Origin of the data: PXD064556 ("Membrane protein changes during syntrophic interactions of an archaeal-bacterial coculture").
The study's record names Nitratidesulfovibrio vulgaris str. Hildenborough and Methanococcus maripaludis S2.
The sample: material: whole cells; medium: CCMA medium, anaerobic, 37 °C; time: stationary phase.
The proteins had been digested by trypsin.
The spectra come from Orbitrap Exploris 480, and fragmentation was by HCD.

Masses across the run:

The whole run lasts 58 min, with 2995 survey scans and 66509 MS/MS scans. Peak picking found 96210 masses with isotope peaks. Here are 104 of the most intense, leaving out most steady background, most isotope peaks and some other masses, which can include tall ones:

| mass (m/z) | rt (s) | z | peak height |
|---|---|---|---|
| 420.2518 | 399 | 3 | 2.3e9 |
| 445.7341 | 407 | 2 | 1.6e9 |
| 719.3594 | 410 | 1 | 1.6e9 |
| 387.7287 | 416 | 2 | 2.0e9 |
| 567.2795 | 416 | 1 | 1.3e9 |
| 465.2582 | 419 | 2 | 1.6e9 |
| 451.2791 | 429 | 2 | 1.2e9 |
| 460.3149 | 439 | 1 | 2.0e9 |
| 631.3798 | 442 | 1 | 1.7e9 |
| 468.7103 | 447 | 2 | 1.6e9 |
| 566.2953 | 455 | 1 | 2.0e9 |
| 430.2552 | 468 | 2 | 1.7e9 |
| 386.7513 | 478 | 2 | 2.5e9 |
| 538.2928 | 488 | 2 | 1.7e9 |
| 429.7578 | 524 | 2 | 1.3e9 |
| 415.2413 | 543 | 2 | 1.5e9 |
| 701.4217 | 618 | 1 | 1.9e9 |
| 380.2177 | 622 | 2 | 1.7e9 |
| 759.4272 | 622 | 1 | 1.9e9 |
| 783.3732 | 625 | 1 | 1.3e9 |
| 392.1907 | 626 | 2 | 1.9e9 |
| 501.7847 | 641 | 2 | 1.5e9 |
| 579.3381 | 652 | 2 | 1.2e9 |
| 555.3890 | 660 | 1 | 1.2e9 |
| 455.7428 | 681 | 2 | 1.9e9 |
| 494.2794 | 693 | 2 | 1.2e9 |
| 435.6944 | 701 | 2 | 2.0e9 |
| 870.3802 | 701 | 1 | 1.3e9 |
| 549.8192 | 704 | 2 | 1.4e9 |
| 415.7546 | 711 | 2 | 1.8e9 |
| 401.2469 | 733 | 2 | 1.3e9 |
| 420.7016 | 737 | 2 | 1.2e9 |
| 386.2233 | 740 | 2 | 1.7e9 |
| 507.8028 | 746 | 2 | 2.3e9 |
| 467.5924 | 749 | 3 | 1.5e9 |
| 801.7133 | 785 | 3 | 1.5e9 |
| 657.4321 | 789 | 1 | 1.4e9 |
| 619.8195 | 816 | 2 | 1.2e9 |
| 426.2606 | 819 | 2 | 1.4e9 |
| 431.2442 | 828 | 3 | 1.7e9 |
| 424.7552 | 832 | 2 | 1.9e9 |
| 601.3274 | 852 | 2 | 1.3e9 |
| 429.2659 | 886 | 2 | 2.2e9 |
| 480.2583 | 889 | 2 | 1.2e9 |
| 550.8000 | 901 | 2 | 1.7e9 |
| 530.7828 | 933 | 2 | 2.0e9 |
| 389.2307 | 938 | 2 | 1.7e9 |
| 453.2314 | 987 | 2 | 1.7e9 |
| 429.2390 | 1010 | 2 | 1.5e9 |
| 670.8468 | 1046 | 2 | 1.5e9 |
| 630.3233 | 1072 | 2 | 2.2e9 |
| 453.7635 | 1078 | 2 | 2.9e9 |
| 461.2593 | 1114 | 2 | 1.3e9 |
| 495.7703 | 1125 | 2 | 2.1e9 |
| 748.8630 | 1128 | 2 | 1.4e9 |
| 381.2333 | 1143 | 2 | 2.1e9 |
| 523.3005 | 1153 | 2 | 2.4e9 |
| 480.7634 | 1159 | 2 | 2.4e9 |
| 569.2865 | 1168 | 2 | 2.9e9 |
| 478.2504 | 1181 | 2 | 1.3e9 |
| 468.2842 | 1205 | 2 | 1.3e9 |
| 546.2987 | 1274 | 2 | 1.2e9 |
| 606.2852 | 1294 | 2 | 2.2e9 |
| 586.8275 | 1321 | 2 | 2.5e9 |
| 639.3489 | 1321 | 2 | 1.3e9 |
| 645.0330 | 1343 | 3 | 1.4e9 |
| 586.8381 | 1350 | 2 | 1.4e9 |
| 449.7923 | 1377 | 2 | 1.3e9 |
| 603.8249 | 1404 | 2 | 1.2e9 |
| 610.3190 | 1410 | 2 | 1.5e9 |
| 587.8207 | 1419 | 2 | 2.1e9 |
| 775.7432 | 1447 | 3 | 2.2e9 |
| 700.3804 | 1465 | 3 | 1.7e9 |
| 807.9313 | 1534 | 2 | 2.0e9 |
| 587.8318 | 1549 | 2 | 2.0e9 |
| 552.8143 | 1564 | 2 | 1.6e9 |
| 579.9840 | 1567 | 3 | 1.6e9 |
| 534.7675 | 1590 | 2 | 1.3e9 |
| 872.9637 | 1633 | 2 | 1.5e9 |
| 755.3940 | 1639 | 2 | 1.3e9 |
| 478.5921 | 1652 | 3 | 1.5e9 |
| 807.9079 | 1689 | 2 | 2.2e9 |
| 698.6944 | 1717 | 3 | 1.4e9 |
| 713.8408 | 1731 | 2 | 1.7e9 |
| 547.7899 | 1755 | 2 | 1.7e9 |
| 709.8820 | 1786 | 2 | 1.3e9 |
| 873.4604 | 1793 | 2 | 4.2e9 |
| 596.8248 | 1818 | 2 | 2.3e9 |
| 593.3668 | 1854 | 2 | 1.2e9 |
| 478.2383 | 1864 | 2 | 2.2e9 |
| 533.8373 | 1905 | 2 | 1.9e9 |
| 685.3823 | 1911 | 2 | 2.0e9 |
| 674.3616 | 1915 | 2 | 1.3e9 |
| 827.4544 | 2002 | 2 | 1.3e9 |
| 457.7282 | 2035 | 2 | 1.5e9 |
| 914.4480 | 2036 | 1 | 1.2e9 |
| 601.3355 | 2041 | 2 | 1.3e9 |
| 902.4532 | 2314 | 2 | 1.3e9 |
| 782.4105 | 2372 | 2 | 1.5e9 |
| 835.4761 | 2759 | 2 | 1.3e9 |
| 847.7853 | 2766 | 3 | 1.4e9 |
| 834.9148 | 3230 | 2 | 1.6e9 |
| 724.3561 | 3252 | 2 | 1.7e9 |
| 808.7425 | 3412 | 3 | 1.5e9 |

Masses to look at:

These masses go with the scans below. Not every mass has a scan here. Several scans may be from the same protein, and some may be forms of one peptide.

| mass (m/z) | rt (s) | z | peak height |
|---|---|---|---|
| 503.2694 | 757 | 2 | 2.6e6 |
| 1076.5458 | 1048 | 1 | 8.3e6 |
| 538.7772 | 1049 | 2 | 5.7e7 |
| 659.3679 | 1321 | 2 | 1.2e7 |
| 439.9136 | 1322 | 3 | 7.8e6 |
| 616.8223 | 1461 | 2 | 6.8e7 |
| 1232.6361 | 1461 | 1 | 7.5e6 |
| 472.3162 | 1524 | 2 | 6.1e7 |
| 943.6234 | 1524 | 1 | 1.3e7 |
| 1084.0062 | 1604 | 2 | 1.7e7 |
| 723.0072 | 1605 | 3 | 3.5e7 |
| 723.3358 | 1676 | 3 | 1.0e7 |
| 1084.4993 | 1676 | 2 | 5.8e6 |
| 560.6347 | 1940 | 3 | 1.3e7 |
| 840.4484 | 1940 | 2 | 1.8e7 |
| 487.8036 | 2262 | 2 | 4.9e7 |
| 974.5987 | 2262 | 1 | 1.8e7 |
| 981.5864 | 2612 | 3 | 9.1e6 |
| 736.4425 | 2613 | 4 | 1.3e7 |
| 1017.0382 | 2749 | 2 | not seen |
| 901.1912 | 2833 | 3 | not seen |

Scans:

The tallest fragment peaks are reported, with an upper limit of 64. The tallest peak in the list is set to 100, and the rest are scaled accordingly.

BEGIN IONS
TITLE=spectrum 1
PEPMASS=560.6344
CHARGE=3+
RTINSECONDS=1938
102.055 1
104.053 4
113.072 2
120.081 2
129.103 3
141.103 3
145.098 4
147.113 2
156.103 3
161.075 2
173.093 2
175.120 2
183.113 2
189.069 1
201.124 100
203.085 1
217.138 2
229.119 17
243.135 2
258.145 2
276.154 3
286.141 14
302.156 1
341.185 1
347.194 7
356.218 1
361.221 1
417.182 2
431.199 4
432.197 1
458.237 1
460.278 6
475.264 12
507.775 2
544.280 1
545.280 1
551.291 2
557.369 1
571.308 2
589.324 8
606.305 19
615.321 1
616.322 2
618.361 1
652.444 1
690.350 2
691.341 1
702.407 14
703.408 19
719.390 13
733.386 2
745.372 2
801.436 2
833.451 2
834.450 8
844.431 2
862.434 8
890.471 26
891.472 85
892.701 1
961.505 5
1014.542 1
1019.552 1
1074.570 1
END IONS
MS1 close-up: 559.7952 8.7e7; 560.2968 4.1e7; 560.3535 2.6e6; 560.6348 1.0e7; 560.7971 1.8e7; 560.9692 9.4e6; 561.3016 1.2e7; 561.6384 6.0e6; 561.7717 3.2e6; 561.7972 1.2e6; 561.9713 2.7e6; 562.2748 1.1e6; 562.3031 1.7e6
First choice: TAFKVADEVLMNSVR
P(correct): 0.99
Ion assignments:
- 175.120: y(1)
- 361.221: y(3)
- 475.264: y(4)
- 606.305: y(5)
- 719.390: y(6)
- 173.093: b(2)
- 618.361: b(6)
- 733.386: b(7)
- 862.434: b(8)
- 961.505: b(9)
- 458.237: y(4)-NH3
- 801.436: y(7)-NH3
- 844.431: b(8)-H2O
- 145.098: a(2)
- 102.055: imm(E)
- 104.053: imm(M)
- 120.081: imm(F)
Probable second peptide in the scan: DIGMLELAEK, 2+, precursor 559.79. Ions: y(1) 147.113, b(2) 229.119, b(3) 286.141, y(3) 347.194, b(4) 417.182, y(4) 460.278, y(5) 589.324, y(6) 702.407, y(7) 833.451, y(8) 890.471

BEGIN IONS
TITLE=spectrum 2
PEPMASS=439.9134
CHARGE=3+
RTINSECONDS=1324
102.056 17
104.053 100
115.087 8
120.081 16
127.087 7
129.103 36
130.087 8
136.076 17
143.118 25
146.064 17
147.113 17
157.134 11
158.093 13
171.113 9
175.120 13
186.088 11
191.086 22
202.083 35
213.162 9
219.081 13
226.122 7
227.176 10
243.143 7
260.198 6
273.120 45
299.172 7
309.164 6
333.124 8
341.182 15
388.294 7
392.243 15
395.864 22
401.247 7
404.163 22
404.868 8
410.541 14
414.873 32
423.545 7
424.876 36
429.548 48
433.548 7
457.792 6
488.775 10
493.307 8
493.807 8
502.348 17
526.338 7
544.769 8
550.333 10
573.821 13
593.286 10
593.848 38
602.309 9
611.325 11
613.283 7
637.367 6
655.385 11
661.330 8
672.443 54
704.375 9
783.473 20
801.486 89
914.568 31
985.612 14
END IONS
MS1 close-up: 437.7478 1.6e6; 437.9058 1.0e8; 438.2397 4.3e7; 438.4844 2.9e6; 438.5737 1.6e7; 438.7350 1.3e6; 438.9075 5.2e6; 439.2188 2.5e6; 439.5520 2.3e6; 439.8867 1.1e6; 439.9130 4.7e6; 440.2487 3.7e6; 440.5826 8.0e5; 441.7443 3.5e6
First choice: MSNAIEGLNKLK
P(correct): 0.99
Ion assignments:
- 147.113: y(1)
- 260.198: y(2)
- 388.294: y(3)
- 672.443: y(6)
- 801.486: y(7)
- 401.247: y(7)^2+
- 914.568: y(8)
- 457.792: y(8)^2+
- 985.612: y(9)
- 493.307: y(9)^2+
- 550.333: y(10)^2+
- 593.848: y(11)^2+
- 219.081: b(2)
- 333.124: b(3)
- 404.163: b(4)
- 129.103: y(1)-H2O
- 130.087: y(1)-NH3
- 783.473: y(7)-H2O
- 392.243: y(7)-H2O^2+
- 191.086: a(2)
- 143.118: GL-CO internal
- 158.093: NA-CO internal
- 171.113: GL internal
- 186.088: NA internal
- 202.083: SN internal
- 273.120: SNA internal
- 299.172: NAI internal
- 102.056: imm(E)
- 104.053: imm(M)
- 493.807: y(9)^2+ M+1

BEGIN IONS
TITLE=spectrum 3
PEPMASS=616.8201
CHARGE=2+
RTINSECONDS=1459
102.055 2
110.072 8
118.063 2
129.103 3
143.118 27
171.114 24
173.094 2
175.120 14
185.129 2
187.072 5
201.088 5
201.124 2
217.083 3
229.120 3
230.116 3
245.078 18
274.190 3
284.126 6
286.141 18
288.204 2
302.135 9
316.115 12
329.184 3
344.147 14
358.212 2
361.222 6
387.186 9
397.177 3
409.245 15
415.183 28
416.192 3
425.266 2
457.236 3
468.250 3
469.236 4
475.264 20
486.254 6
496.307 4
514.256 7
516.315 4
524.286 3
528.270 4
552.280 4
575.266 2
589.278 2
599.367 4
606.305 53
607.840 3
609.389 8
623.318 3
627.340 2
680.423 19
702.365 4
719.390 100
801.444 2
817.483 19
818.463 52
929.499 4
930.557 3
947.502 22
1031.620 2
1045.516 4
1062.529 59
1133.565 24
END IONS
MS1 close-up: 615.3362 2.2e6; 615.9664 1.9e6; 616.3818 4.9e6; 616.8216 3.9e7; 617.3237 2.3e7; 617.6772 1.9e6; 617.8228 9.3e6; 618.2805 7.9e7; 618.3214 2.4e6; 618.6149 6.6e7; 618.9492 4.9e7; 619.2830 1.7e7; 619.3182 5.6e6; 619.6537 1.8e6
Compared with scan 1, the neutral mass is about 447.26 Da lighter. The peaks in common include scan 1's y(1), y(3), y(4), y(5) and y(6). Shifted by that mass: that scan's b(8) to 415.183 (b(4) here), b(9) to 514.256 (b(5) here).
First choice: VADEVLMNSVR
P(correct): 0.99
Ion assignments:
- 175.120: y(1)
- 274.190: y(2)
- 361.222: y(3)
- 475.264: y(4)
- 606.305: y(5)
- 719.390: y(6)
- 818.463: y(7)
- 947.502: y(8)
- 1062.529: y(9)
- 1133.565: y(10)
- 171.114: b(2)
- 286.141: b(3)
- 415.183: b(4)
- 514.256: b(5)
- 627.340: b(6)
- 589.278: y(5)-NH3
- 702.365: y(6)-NH3
- 929.499: y(8)-H2O
- 397.177: b(4)-H2O
- 143.118: a(2)
- 387.186: a(4)
- 187.072: AD internal
- 201.124: EV-CO internal
- 217.083: DE-CO internal
- 229.120: EV internal
- 245.078: DE internal
- 316.115: ADE internal
- 344.147: DEV internal
- 102.055: imm(E)

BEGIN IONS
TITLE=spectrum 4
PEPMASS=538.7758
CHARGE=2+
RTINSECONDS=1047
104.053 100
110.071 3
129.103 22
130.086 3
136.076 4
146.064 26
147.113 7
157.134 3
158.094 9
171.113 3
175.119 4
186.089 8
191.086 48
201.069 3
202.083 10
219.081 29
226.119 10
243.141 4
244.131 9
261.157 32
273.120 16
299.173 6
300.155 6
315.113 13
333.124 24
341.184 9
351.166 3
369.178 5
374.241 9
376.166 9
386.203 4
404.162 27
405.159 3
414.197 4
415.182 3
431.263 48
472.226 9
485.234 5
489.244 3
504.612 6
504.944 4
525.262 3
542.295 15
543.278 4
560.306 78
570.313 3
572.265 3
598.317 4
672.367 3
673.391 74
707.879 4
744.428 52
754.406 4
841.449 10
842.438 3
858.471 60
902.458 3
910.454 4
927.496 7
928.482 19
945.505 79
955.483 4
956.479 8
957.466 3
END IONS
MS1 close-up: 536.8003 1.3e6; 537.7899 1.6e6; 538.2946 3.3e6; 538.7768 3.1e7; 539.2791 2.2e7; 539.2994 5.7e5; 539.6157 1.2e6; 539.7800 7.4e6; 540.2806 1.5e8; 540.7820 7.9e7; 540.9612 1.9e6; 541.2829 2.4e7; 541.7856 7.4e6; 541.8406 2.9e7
Against scan 2, this peptide measures about 241.18 Da lighter. Recurring here: scan 2's b(2), b(3), b(4) and y(1). Shifted by that mass: that scan's y(6) to 431.263 (y(4) here), y(7) to 560.306 (y(5) here), y(8) to 673.391 (y(6) here), y(9) to 744.428 (y(7) here).
First choice: MSNAIEGLNK
P(correct): 0.99
Ion assignments:
- 147.113: y(1)
- 261.157: y(2)
- 374.241: y(3)
- 431.263: y(4)
- 560.306: y(5)
- 673.391: y(6)
- 744.428: y(7)
- 858.471: y(8)
- 945.505: y(9)
- 219.081: b(2)
- 333.124: b(3)
- 404.162: b(4)
- 129.103: y(1)-H2O
- 130.086: y(1)-NH3
- 244.131: y(2)-NH3
- 542.295: y(5)-H2O
- 543.278: y(5)-NH3
- 841.449: y(8)-NH3
- 927.496: y(9)-H2O
- 928.482: y(9)-NH3
- 201.069: b(2)-H2O
- 315.113: b(3)-H2O
- 191.086: a(2)
- 376.166: a(4)
- 158.094: NA-CO internal
- 171.113: GL internal
- 186.089: NA internal
- 202.083: SN internal
- 273.120: SNA internal
- 299.173: NAI internal
- 300.155: IEG internal
- 386.203: SNAI internal
- 414.197: EGLN internal
- 104.053: imm(M)

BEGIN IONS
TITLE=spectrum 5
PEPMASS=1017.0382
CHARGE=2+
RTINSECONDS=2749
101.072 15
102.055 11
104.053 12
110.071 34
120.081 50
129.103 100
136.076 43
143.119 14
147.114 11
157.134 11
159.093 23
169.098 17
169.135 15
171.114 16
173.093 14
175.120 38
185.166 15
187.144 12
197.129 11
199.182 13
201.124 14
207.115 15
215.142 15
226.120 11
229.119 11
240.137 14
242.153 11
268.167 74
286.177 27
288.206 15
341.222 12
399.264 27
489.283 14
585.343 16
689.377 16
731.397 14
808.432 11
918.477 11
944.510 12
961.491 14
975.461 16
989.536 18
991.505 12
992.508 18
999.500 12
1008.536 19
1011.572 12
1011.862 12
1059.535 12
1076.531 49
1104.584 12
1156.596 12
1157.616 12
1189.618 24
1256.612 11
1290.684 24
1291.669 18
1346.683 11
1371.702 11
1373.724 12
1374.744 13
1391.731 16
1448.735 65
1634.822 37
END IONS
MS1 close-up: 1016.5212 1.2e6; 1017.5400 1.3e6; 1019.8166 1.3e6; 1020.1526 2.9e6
First choice: ATIIWGTTIDETLENSLR
P(correct): 0.99
Ion assignments:
- 175.120: y(1)
- 288.206: y(2)
- 489.283: y(4)
- 961.491: y(8)
- 1076.531: y(9)
- 1189.618: y(10)
- 1391.731: y(12)
- 1448.735: y(13)
- 1634.822: y(14)
- 173.093: b(2)
- 286.177: b(3)
- 399.264: b(4)
- 585.343: b(5)
- 268.167: b(3)-H2O
- 1008.536: prec-NH3^2+
- 102.055: imm(E)
- 159.093: imm(W)

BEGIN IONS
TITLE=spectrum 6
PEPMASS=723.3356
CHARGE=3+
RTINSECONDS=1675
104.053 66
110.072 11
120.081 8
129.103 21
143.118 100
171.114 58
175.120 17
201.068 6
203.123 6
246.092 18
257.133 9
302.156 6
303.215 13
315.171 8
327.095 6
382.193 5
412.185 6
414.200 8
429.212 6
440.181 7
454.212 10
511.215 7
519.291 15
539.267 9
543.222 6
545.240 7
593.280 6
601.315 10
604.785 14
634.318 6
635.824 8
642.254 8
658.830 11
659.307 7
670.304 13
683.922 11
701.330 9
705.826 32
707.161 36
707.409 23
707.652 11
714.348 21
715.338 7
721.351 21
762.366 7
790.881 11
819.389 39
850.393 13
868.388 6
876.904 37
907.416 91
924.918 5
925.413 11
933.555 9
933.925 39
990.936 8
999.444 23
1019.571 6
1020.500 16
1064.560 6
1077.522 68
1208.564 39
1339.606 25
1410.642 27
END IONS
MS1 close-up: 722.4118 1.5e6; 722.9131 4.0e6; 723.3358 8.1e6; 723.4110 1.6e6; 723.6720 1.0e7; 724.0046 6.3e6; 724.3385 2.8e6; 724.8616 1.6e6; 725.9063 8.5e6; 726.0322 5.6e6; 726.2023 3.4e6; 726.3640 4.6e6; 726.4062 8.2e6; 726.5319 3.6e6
First choice: AVMNN(deam)GGIAMMGIGESDSEKR
P(correct): 0.98
Ion assignments:
- 175.120: y(1)
- 303.215: y(2)
- 519.291: y(4)
- 634.318: y(5)
- 721.351: y(6)
- 850.393: y(7)
- 907.416: y(8)
- 454.212: y(8)^2+
- 1020.500: y(9)
- 1077.522: y(10)
- 539.267: y(10)^2+
- 1208.564: y(11)
- 604.785: y(11)^2+
- 1339.606: y(12)
- 670.304: y(12)^2+
- 1410.642: y(13)
- 705.826: y(13)^2+
- 762.366: y(14)^2+
- 790.881: y(15)^2+
- 819.389: y(16)^2+
- 876.904: y(17)^2+
- 933.925: y(18)^2+
- 999.444: y(19)^2+
- 171.114: b(2)
- 302.156: b(3)
- 868.388: y(17)-NH3^2+
- 924.918: y(18)-H2O^2+
- 925.413: y(18)-NH3^2+
- 990.936: y(19)-NH3^2+
- 143.118: a(2)
- 246.092: MN internal
- 104.053: imm(M)

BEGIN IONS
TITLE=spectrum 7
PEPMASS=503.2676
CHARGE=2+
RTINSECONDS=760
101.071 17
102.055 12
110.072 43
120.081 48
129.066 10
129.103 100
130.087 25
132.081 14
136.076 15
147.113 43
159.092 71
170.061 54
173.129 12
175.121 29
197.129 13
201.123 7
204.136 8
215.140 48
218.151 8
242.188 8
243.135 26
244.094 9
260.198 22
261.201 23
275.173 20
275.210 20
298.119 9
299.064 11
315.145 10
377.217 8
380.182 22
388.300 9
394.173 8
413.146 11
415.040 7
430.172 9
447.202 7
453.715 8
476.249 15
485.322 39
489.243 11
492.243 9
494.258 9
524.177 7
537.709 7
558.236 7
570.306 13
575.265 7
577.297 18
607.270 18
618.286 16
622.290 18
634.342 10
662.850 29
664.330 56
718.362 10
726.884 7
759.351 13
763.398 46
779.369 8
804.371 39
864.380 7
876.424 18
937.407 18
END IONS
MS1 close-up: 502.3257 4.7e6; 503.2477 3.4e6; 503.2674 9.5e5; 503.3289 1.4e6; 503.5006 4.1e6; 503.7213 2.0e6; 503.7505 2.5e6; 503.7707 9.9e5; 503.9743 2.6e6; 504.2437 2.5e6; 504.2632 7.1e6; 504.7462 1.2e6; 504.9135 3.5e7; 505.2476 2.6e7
First choice: EIVSTVSDR
P(correct): 0.99
Ion assignments:
- 175.121: y(1)
- 476.249: y(4)
- 577.297: y(5)
- 664.330: y(6)
- 763.398: y(7)
- 243.135: b(2)
- 102.055: a(1)
- 215.140: a(2)
- 494.258: prec-H2O^2+

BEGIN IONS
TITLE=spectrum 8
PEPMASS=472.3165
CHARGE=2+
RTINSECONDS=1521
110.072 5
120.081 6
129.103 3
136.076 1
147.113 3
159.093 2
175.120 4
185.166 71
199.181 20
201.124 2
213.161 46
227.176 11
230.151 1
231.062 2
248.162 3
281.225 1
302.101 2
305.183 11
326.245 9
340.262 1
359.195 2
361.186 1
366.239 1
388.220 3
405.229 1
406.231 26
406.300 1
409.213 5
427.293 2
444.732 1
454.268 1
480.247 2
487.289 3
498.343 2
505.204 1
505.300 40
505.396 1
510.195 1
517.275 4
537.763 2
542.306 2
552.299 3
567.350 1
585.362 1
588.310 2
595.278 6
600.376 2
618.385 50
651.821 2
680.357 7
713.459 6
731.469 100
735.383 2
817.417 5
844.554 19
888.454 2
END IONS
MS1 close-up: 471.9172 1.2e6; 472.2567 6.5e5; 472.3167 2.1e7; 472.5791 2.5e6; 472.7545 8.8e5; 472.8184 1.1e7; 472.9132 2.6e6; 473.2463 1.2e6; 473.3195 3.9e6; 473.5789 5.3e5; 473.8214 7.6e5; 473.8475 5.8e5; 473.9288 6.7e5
First choice: VLLIVTGTK
P(correct): 0.99
Ion assignments:
- 147.113: y(1)
- 248.162: y(2)
- 305.183: y(3)
- 406.231: y(4)
- 505.300: y(5)
- 618.385: y(6)
- 731.469: y(7)
- 366.239: y(7)^2+
- 844.554: y(8)
- 213.161: b(2)
- 326.245: b(3)
- 129.103: y(1)-H2O
- 230.151: y(2)-H2O
- 388.220: y(4)-H2O
- 487.289: y(5)-H2O
- 600.376: y(6)-H2O
- 713.459: y(7)-H2O
- 185.166: a(2)
- 201.124: VT internal
- 340.262: LLI internal
- 359.195: VTGT internal
- 427.293: LIVT internal
Probable second peptide in the scan: LIDDAAHQFMVR, 3+, precursor 472.58. Ions: y(1) 175.120, b(2) 227.176, y(3) 405.229, y(4) 552.299, y(5) 680.357, y(6) 817.417, y(7) 888.454

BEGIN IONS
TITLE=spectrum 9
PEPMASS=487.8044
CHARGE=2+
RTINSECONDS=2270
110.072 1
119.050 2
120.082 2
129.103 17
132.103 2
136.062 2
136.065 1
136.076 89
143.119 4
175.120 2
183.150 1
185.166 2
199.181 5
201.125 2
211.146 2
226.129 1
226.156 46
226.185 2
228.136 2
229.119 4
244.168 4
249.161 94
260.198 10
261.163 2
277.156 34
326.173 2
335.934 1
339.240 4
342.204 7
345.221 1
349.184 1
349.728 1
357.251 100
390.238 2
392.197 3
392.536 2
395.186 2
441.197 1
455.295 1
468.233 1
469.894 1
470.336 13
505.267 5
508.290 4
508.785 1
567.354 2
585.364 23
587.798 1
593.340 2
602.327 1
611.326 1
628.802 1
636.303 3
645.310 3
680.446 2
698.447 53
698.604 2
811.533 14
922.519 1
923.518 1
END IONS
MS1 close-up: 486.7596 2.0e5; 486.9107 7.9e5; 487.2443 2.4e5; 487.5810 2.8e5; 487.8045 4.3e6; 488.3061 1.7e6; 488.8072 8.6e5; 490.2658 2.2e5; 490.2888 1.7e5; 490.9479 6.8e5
First choice: YLIDIPKI
P(correct): 0.99
Ion assignments:
- 132.103: y(1)
- 260.198: y(2)
- 357.251: y(3)
- 470.336: y(4)
- 585.364: y(5)
- 698.447: y(6)
- 349.728: y(6)^2+
- 811.533: y(7)
- 277.156: b(2)
- 390.238: b(3)
- 505.267: b(4)
- 339.240: y(3)-H2O
- 567.354: y(5)-H2O
- 249.161: a(2)
- 183.150: IP-CO internal
- 201.125: ID-CO internal
- 211.146: IP internal
- 226.156: PK internal
- 229.119: ID internal
- 326.173: DIP internal
- 342.204: LID internal
- 136.076: imm(Y)

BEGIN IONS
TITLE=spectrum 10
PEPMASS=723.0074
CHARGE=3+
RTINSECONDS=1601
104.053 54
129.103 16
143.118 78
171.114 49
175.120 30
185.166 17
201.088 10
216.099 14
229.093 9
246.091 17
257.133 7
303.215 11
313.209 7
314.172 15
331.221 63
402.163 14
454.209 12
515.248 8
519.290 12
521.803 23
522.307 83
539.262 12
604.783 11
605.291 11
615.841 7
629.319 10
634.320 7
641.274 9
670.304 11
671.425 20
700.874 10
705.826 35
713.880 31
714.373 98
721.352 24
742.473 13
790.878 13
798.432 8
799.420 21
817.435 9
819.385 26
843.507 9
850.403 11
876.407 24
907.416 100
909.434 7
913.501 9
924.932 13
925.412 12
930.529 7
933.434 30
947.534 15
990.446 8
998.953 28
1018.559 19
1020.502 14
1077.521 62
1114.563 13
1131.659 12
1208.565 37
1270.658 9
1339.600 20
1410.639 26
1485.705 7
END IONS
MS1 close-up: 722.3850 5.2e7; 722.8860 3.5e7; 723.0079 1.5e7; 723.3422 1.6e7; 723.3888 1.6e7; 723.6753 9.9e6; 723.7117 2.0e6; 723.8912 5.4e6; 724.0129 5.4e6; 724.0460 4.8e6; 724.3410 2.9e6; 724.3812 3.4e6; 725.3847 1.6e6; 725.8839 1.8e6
Against scan 6, the neutral mass is about 0.98 Da lighter. Shared peaks include that scan's y(11), y(11)^2+, y(12), y(12)^2+, y(13), y(13)^2+, y(15)^2+ and y(16)^2+. Shifted by that mass, divided by the ion's charge: that scan's y(17)^2+ to 876.407, y(18)^2+ to 933.434, y(19)^2+ to 998.953.
First choice: AVMNNGGIAMMGIGESDSEKR
P(correct): 0.99
Ion assignments:
- 175.120: y(1)
- 303.215: y(2)
- 519.290: y(4)
- 634.320: y(5)
- 721.352: y(6)
- 850.403: y(7)
- 907.416: y(8)
- 454.209: y(8)^2+
- 1020.502: y(9)
- 1077.521: y(10)
- 539.262: y(10)^2+
- 1208.565: y(11)
- 604.783: y(11)^2+
- 1339.600: y(12)
- 670.304: y(12)^2+
- 1410.639: y(13)
- 705.826: y(13)^2+
- 790.878: y(15)^2+
- 819.385: y(16)^2+
- 876.407: y(17)^2+
- 933.434: y(18)^2+
- 998.953: y(19)^2+
- 171.114: b(2)
- 990.446: y(19)-NH3^2+
- 143.118: a(2)
- 229.093: NN internal
- 246.091: MN internal
- 104.053: imm(M)

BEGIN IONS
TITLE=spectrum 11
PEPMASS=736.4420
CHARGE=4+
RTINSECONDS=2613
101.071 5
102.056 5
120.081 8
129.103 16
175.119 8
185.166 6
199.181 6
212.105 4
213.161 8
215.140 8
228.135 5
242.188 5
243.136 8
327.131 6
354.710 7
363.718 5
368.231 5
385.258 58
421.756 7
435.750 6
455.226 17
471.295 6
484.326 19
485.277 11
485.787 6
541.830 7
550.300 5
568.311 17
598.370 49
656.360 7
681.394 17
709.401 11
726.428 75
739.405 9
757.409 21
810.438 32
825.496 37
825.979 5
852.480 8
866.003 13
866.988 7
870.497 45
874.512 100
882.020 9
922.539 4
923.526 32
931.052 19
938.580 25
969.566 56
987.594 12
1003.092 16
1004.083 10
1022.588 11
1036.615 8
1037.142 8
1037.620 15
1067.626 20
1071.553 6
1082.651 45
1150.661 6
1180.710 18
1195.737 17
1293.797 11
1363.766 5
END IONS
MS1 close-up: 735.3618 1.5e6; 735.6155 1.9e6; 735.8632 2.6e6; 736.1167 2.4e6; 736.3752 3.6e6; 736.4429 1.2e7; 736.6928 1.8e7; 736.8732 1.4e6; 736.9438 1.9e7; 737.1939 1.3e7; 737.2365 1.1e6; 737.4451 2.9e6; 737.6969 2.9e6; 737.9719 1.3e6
First choice: LKEVADTIVIIPNDKLLEIVQNVPLR
P(correct): 0.99
Ion assignments:
- 175.119: y(1)
- 385.258: y(3)
- 484.326: y(4)
- 598.370: y(5)
- 726.428: y(6)
- 363.718: y(6)^2+
- 825.496: y(7)
- 938.580: y(8)
- 1067.626: y(9)
- 1180.710: y(10)
- 1293.797: y(11)
- 825.979: y(14)^2+
- 874.512: y(15)^2+
- 931.052: y(16)^2+
- 987.594: y(17)^2+
- 1037.142: y(18)^2+
- 242.188: b(2)
- 656.360: b(6)
- 757.409: b(7)
- 870.497: b(8)
- 435.750: b(8)^2+
- 969.566: b(9)
- 1082.651: b(10)
- 541.830: b(10)^2+
- 1195.737: b(11)
- 882.020: b(16)^2+
- 1003.092: b(18)^2+
- 368.231: y(3)-NH3
- 709.401: y(6)-NH3
- 866.003: y(15)-NH3^2+
- 922.539: y(16)-NH3^2+
- 739.405: b(7)-H2O
- 852.480: b(8)-H2O
- 185.166: IV-CO internal
- 212.105: PN internal
- 213.161: IV internal
- 215.140: TI internal
- 228.135: VQ internal
- 243.136: LE internal
- 327.131: PND internal
- 455.226: PNDK internal
- 568.311: PNDKL internal
- 681.394: PNDKLL internal
- 101.071: imm(Q)
- 102.056: imm(E)

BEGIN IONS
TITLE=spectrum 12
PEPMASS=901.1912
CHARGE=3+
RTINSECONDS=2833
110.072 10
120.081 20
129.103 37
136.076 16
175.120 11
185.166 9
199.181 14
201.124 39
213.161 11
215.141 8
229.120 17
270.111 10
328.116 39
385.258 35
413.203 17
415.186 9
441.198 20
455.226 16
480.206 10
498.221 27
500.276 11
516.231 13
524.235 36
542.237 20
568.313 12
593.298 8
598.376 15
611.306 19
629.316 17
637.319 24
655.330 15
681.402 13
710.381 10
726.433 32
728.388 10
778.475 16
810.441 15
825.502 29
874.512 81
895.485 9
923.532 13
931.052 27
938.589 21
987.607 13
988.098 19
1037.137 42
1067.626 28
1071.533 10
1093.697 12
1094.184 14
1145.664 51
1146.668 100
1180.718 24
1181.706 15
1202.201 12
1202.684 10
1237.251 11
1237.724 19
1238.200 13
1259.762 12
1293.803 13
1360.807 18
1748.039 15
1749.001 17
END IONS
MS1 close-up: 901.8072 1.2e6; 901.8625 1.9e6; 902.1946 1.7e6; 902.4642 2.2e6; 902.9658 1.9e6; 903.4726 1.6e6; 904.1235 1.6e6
Against scan 11, this peptide measures about 241.19 Da lighter. Recurring here: that scan's y(8), y(9), y(10), y(11), y(15)^2+, y(16)^2+, y(17)^2+ and y(18)^2+. Moved by the same mass: that scan's b(7) to 516.231 (b(5) here), b(8) to 629.316 (b(6) here), b(9) to 728.388 (b(7) here).
First choice: EVADTIVIIPNDKLLEIVQNVPLR
P(correct): 0.99
Ion assignments:
- 175.120: y(1)
- 385.258: y(3)
- 598.376: y(5)
- 726.433: y(6)
- 825.502: y(7)
- 938.589: y(8)
- 1067.626: y(9)
- 1180.718: y(10)
- 1293.803: y(11)
- 1748.039: y(15)
- 874.512: y(15)^2+
- 931.052: y(16)^2+
- 987.607: y(17)^2+
- 1037.137: y(18)^2+
- 1237.251: y(22)^2+
- 229.120: b(2)
- 415.186: b(4)
- 516.231: b(5)
- 629.316: b(6)
- 728.388: b(7)
- 498.221: b(5)-H2O
- 611.306: b(6)-H2O
- 710.381: b(7)-H2O
- 201.124: a(2)
- 185.166: IV-CO internal
- 213.161: IV internal
- 215.141: TI internal
- 455.226: PNDK internal
- 568.313: PNDKL internal
- 681.402: PNDKLL internal

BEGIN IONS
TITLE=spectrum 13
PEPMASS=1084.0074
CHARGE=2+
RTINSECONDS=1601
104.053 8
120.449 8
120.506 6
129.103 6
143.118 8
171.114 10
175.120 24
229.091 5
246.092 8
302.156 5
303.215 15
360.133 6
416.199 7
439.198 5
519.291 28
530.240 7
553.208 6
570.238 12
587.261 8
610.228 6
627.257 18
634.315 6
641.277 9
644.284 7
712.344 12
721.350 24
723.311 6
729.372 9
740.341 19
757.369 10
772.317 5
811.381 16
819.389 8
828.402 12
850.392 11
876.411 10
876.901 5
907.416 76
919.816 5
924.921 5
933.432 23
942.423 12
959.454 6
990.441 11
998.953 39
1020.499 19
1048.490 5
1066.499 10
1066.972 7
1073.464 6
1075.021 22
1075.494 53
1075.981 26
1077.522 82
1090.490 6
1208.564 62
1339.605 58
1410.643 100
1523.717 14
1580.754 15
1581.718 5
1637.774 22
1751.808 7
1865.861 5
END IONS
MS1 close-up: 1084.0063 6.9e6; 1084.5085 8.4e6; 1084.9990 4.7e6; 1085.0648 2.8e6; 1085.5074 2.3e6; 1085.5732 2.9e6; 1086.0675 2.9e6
Same neutral mass as scan 10, in a different charge state and at about the same time. Recurring here: that scan's y(10), y(11), y(12), y(13), y(16)^2+, y(17)^2+, y(18)^2+ and y(19)^2+.
First choice: AVMNNGGIAMMGIGESDSEKR
P(correct): 0.99
Ion assignments:
- 175.120: y(1)
- 303.215: y(2)
- 519.291: y(4)
- 634.315: y(5)
- 721.350: y(6)
- 850.392: y(7)
- 907.416: y(8)
- 1020.499: y(9)
- 1077.522: y(10)
- 1208.564: y(11)
- 1339.605: y(12)
- 1410.643: y(13)
- 1523.717: y(14)
- 1580.754: y(15)
- 1637.774: y(16)
- 819.389: y(16)^2+
- 1751.808: y(17)
- 876.411: y(17)^2+
- 1865.861: y(18)
- 933.432: y(18)^2+
- 998.953: y(19)^2+
- 1048.490: y(20)^2+
- 171.114: b(2)
- 302.156: b(3)
- 416.199: b(4)
- 530.240: b(5)
- 587.261: b(6)
- 644.284: b(7)
- 757.369: b(8)
- 828.402: b(9)
- 959.454: b(10)
- 1090.490: b(11)
- 924.921: y(18)-NH3^2+
- 990.441: y(19)-NH3^2+
- 570.238: b(6)-NH3
- 627.257: b(7)-NH3
- 740.341: b(8)-NH3
- 811.381: b(9)-NH3
- 942.423: b(10)-NH3
- 1073.464: b(11)-NH3
- 143.118: a(2)
- 729.372: a(8)
- 1075.494: prec-NH3^2+
- 246.092: MN internal
- 360.133: MNN internal
- 104.053: imm(M)

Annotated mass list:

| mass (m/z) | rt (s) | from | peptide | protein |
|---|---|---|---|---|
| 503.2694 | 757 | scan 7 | EIVSTVSDR | ftsZ |
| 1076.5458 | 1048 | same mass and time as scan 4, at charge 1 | MSNAIEGLNK | ftsZ |
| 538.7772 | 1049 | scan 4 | MSNAIEGLNK | ftsZ |
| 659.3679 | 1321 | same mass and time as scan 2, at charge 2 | MSNAIEGLNKLK | ftsZ |
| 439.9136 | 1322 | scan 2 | MSNAIEGLNKLK | ftsZ |
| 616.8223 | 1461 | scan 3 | VADEVLMNSVR | ftsZ |
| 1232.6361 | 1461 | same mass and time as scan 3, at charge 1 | VADEVLMNSVR | ftsZ |
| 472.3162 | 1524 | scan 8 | VLLIVTGTK | ftsZ |
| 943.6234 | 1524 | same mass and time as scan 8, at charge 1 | VLLIVTGTK | ftsZ |
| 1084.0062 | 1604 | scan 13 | AVMNNGGIAMMGIGESDSEKR | ftsZ |
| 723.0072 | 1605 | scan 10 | AVMNNGGIAMMGIGESDSEKR | ftsZ |
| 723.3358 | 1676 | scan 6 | AVMNN(deam)GGIAMMGIGESDSEKR | ftsZ |
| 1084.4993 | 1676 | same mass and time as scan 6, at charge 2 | AVMNN(deam)GGIAMMGIGESDSEKR | ftsZ |
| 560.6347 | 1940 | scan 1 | TAFKVADEVLMNSVR | ftsZ |
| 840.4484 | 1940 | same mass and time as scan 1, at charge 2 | TAFKVADEVLMNSVR | ftsZ |
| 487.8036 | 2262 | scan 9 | YLIDIPKI | ftsZ |
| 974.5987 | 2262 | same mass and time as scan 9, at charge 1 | YLIDIPKI | ftsZ |
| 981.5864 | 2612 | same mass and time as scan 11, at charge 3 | LKEVADTIVIIPNDKLLEIVQNVPLR | ftsZ |
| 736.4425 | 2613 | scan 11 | LKEVADTIVIIPNDKLLEIVQNVPLR | ftsZ |
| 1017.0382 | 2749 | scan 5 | ATIIWGTTIDETLENSLR | ftsZ |
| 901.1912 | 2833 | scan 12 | EVADTIVIIPNDKLLEIVQNVPLR | ftsZ |

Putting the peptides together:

- Scans 1, 2, 3, 4, 5, 6, 7, 8, 9, 10, 11, 12 and 13: 11 peptides of Cell division protein FtsZ (ftsZ, Q6LXB6, Methanococcus maripaludis). These scans cover residues 168-218, 239-259, 300-308, 313-339 and 353-360 of its 360 residues.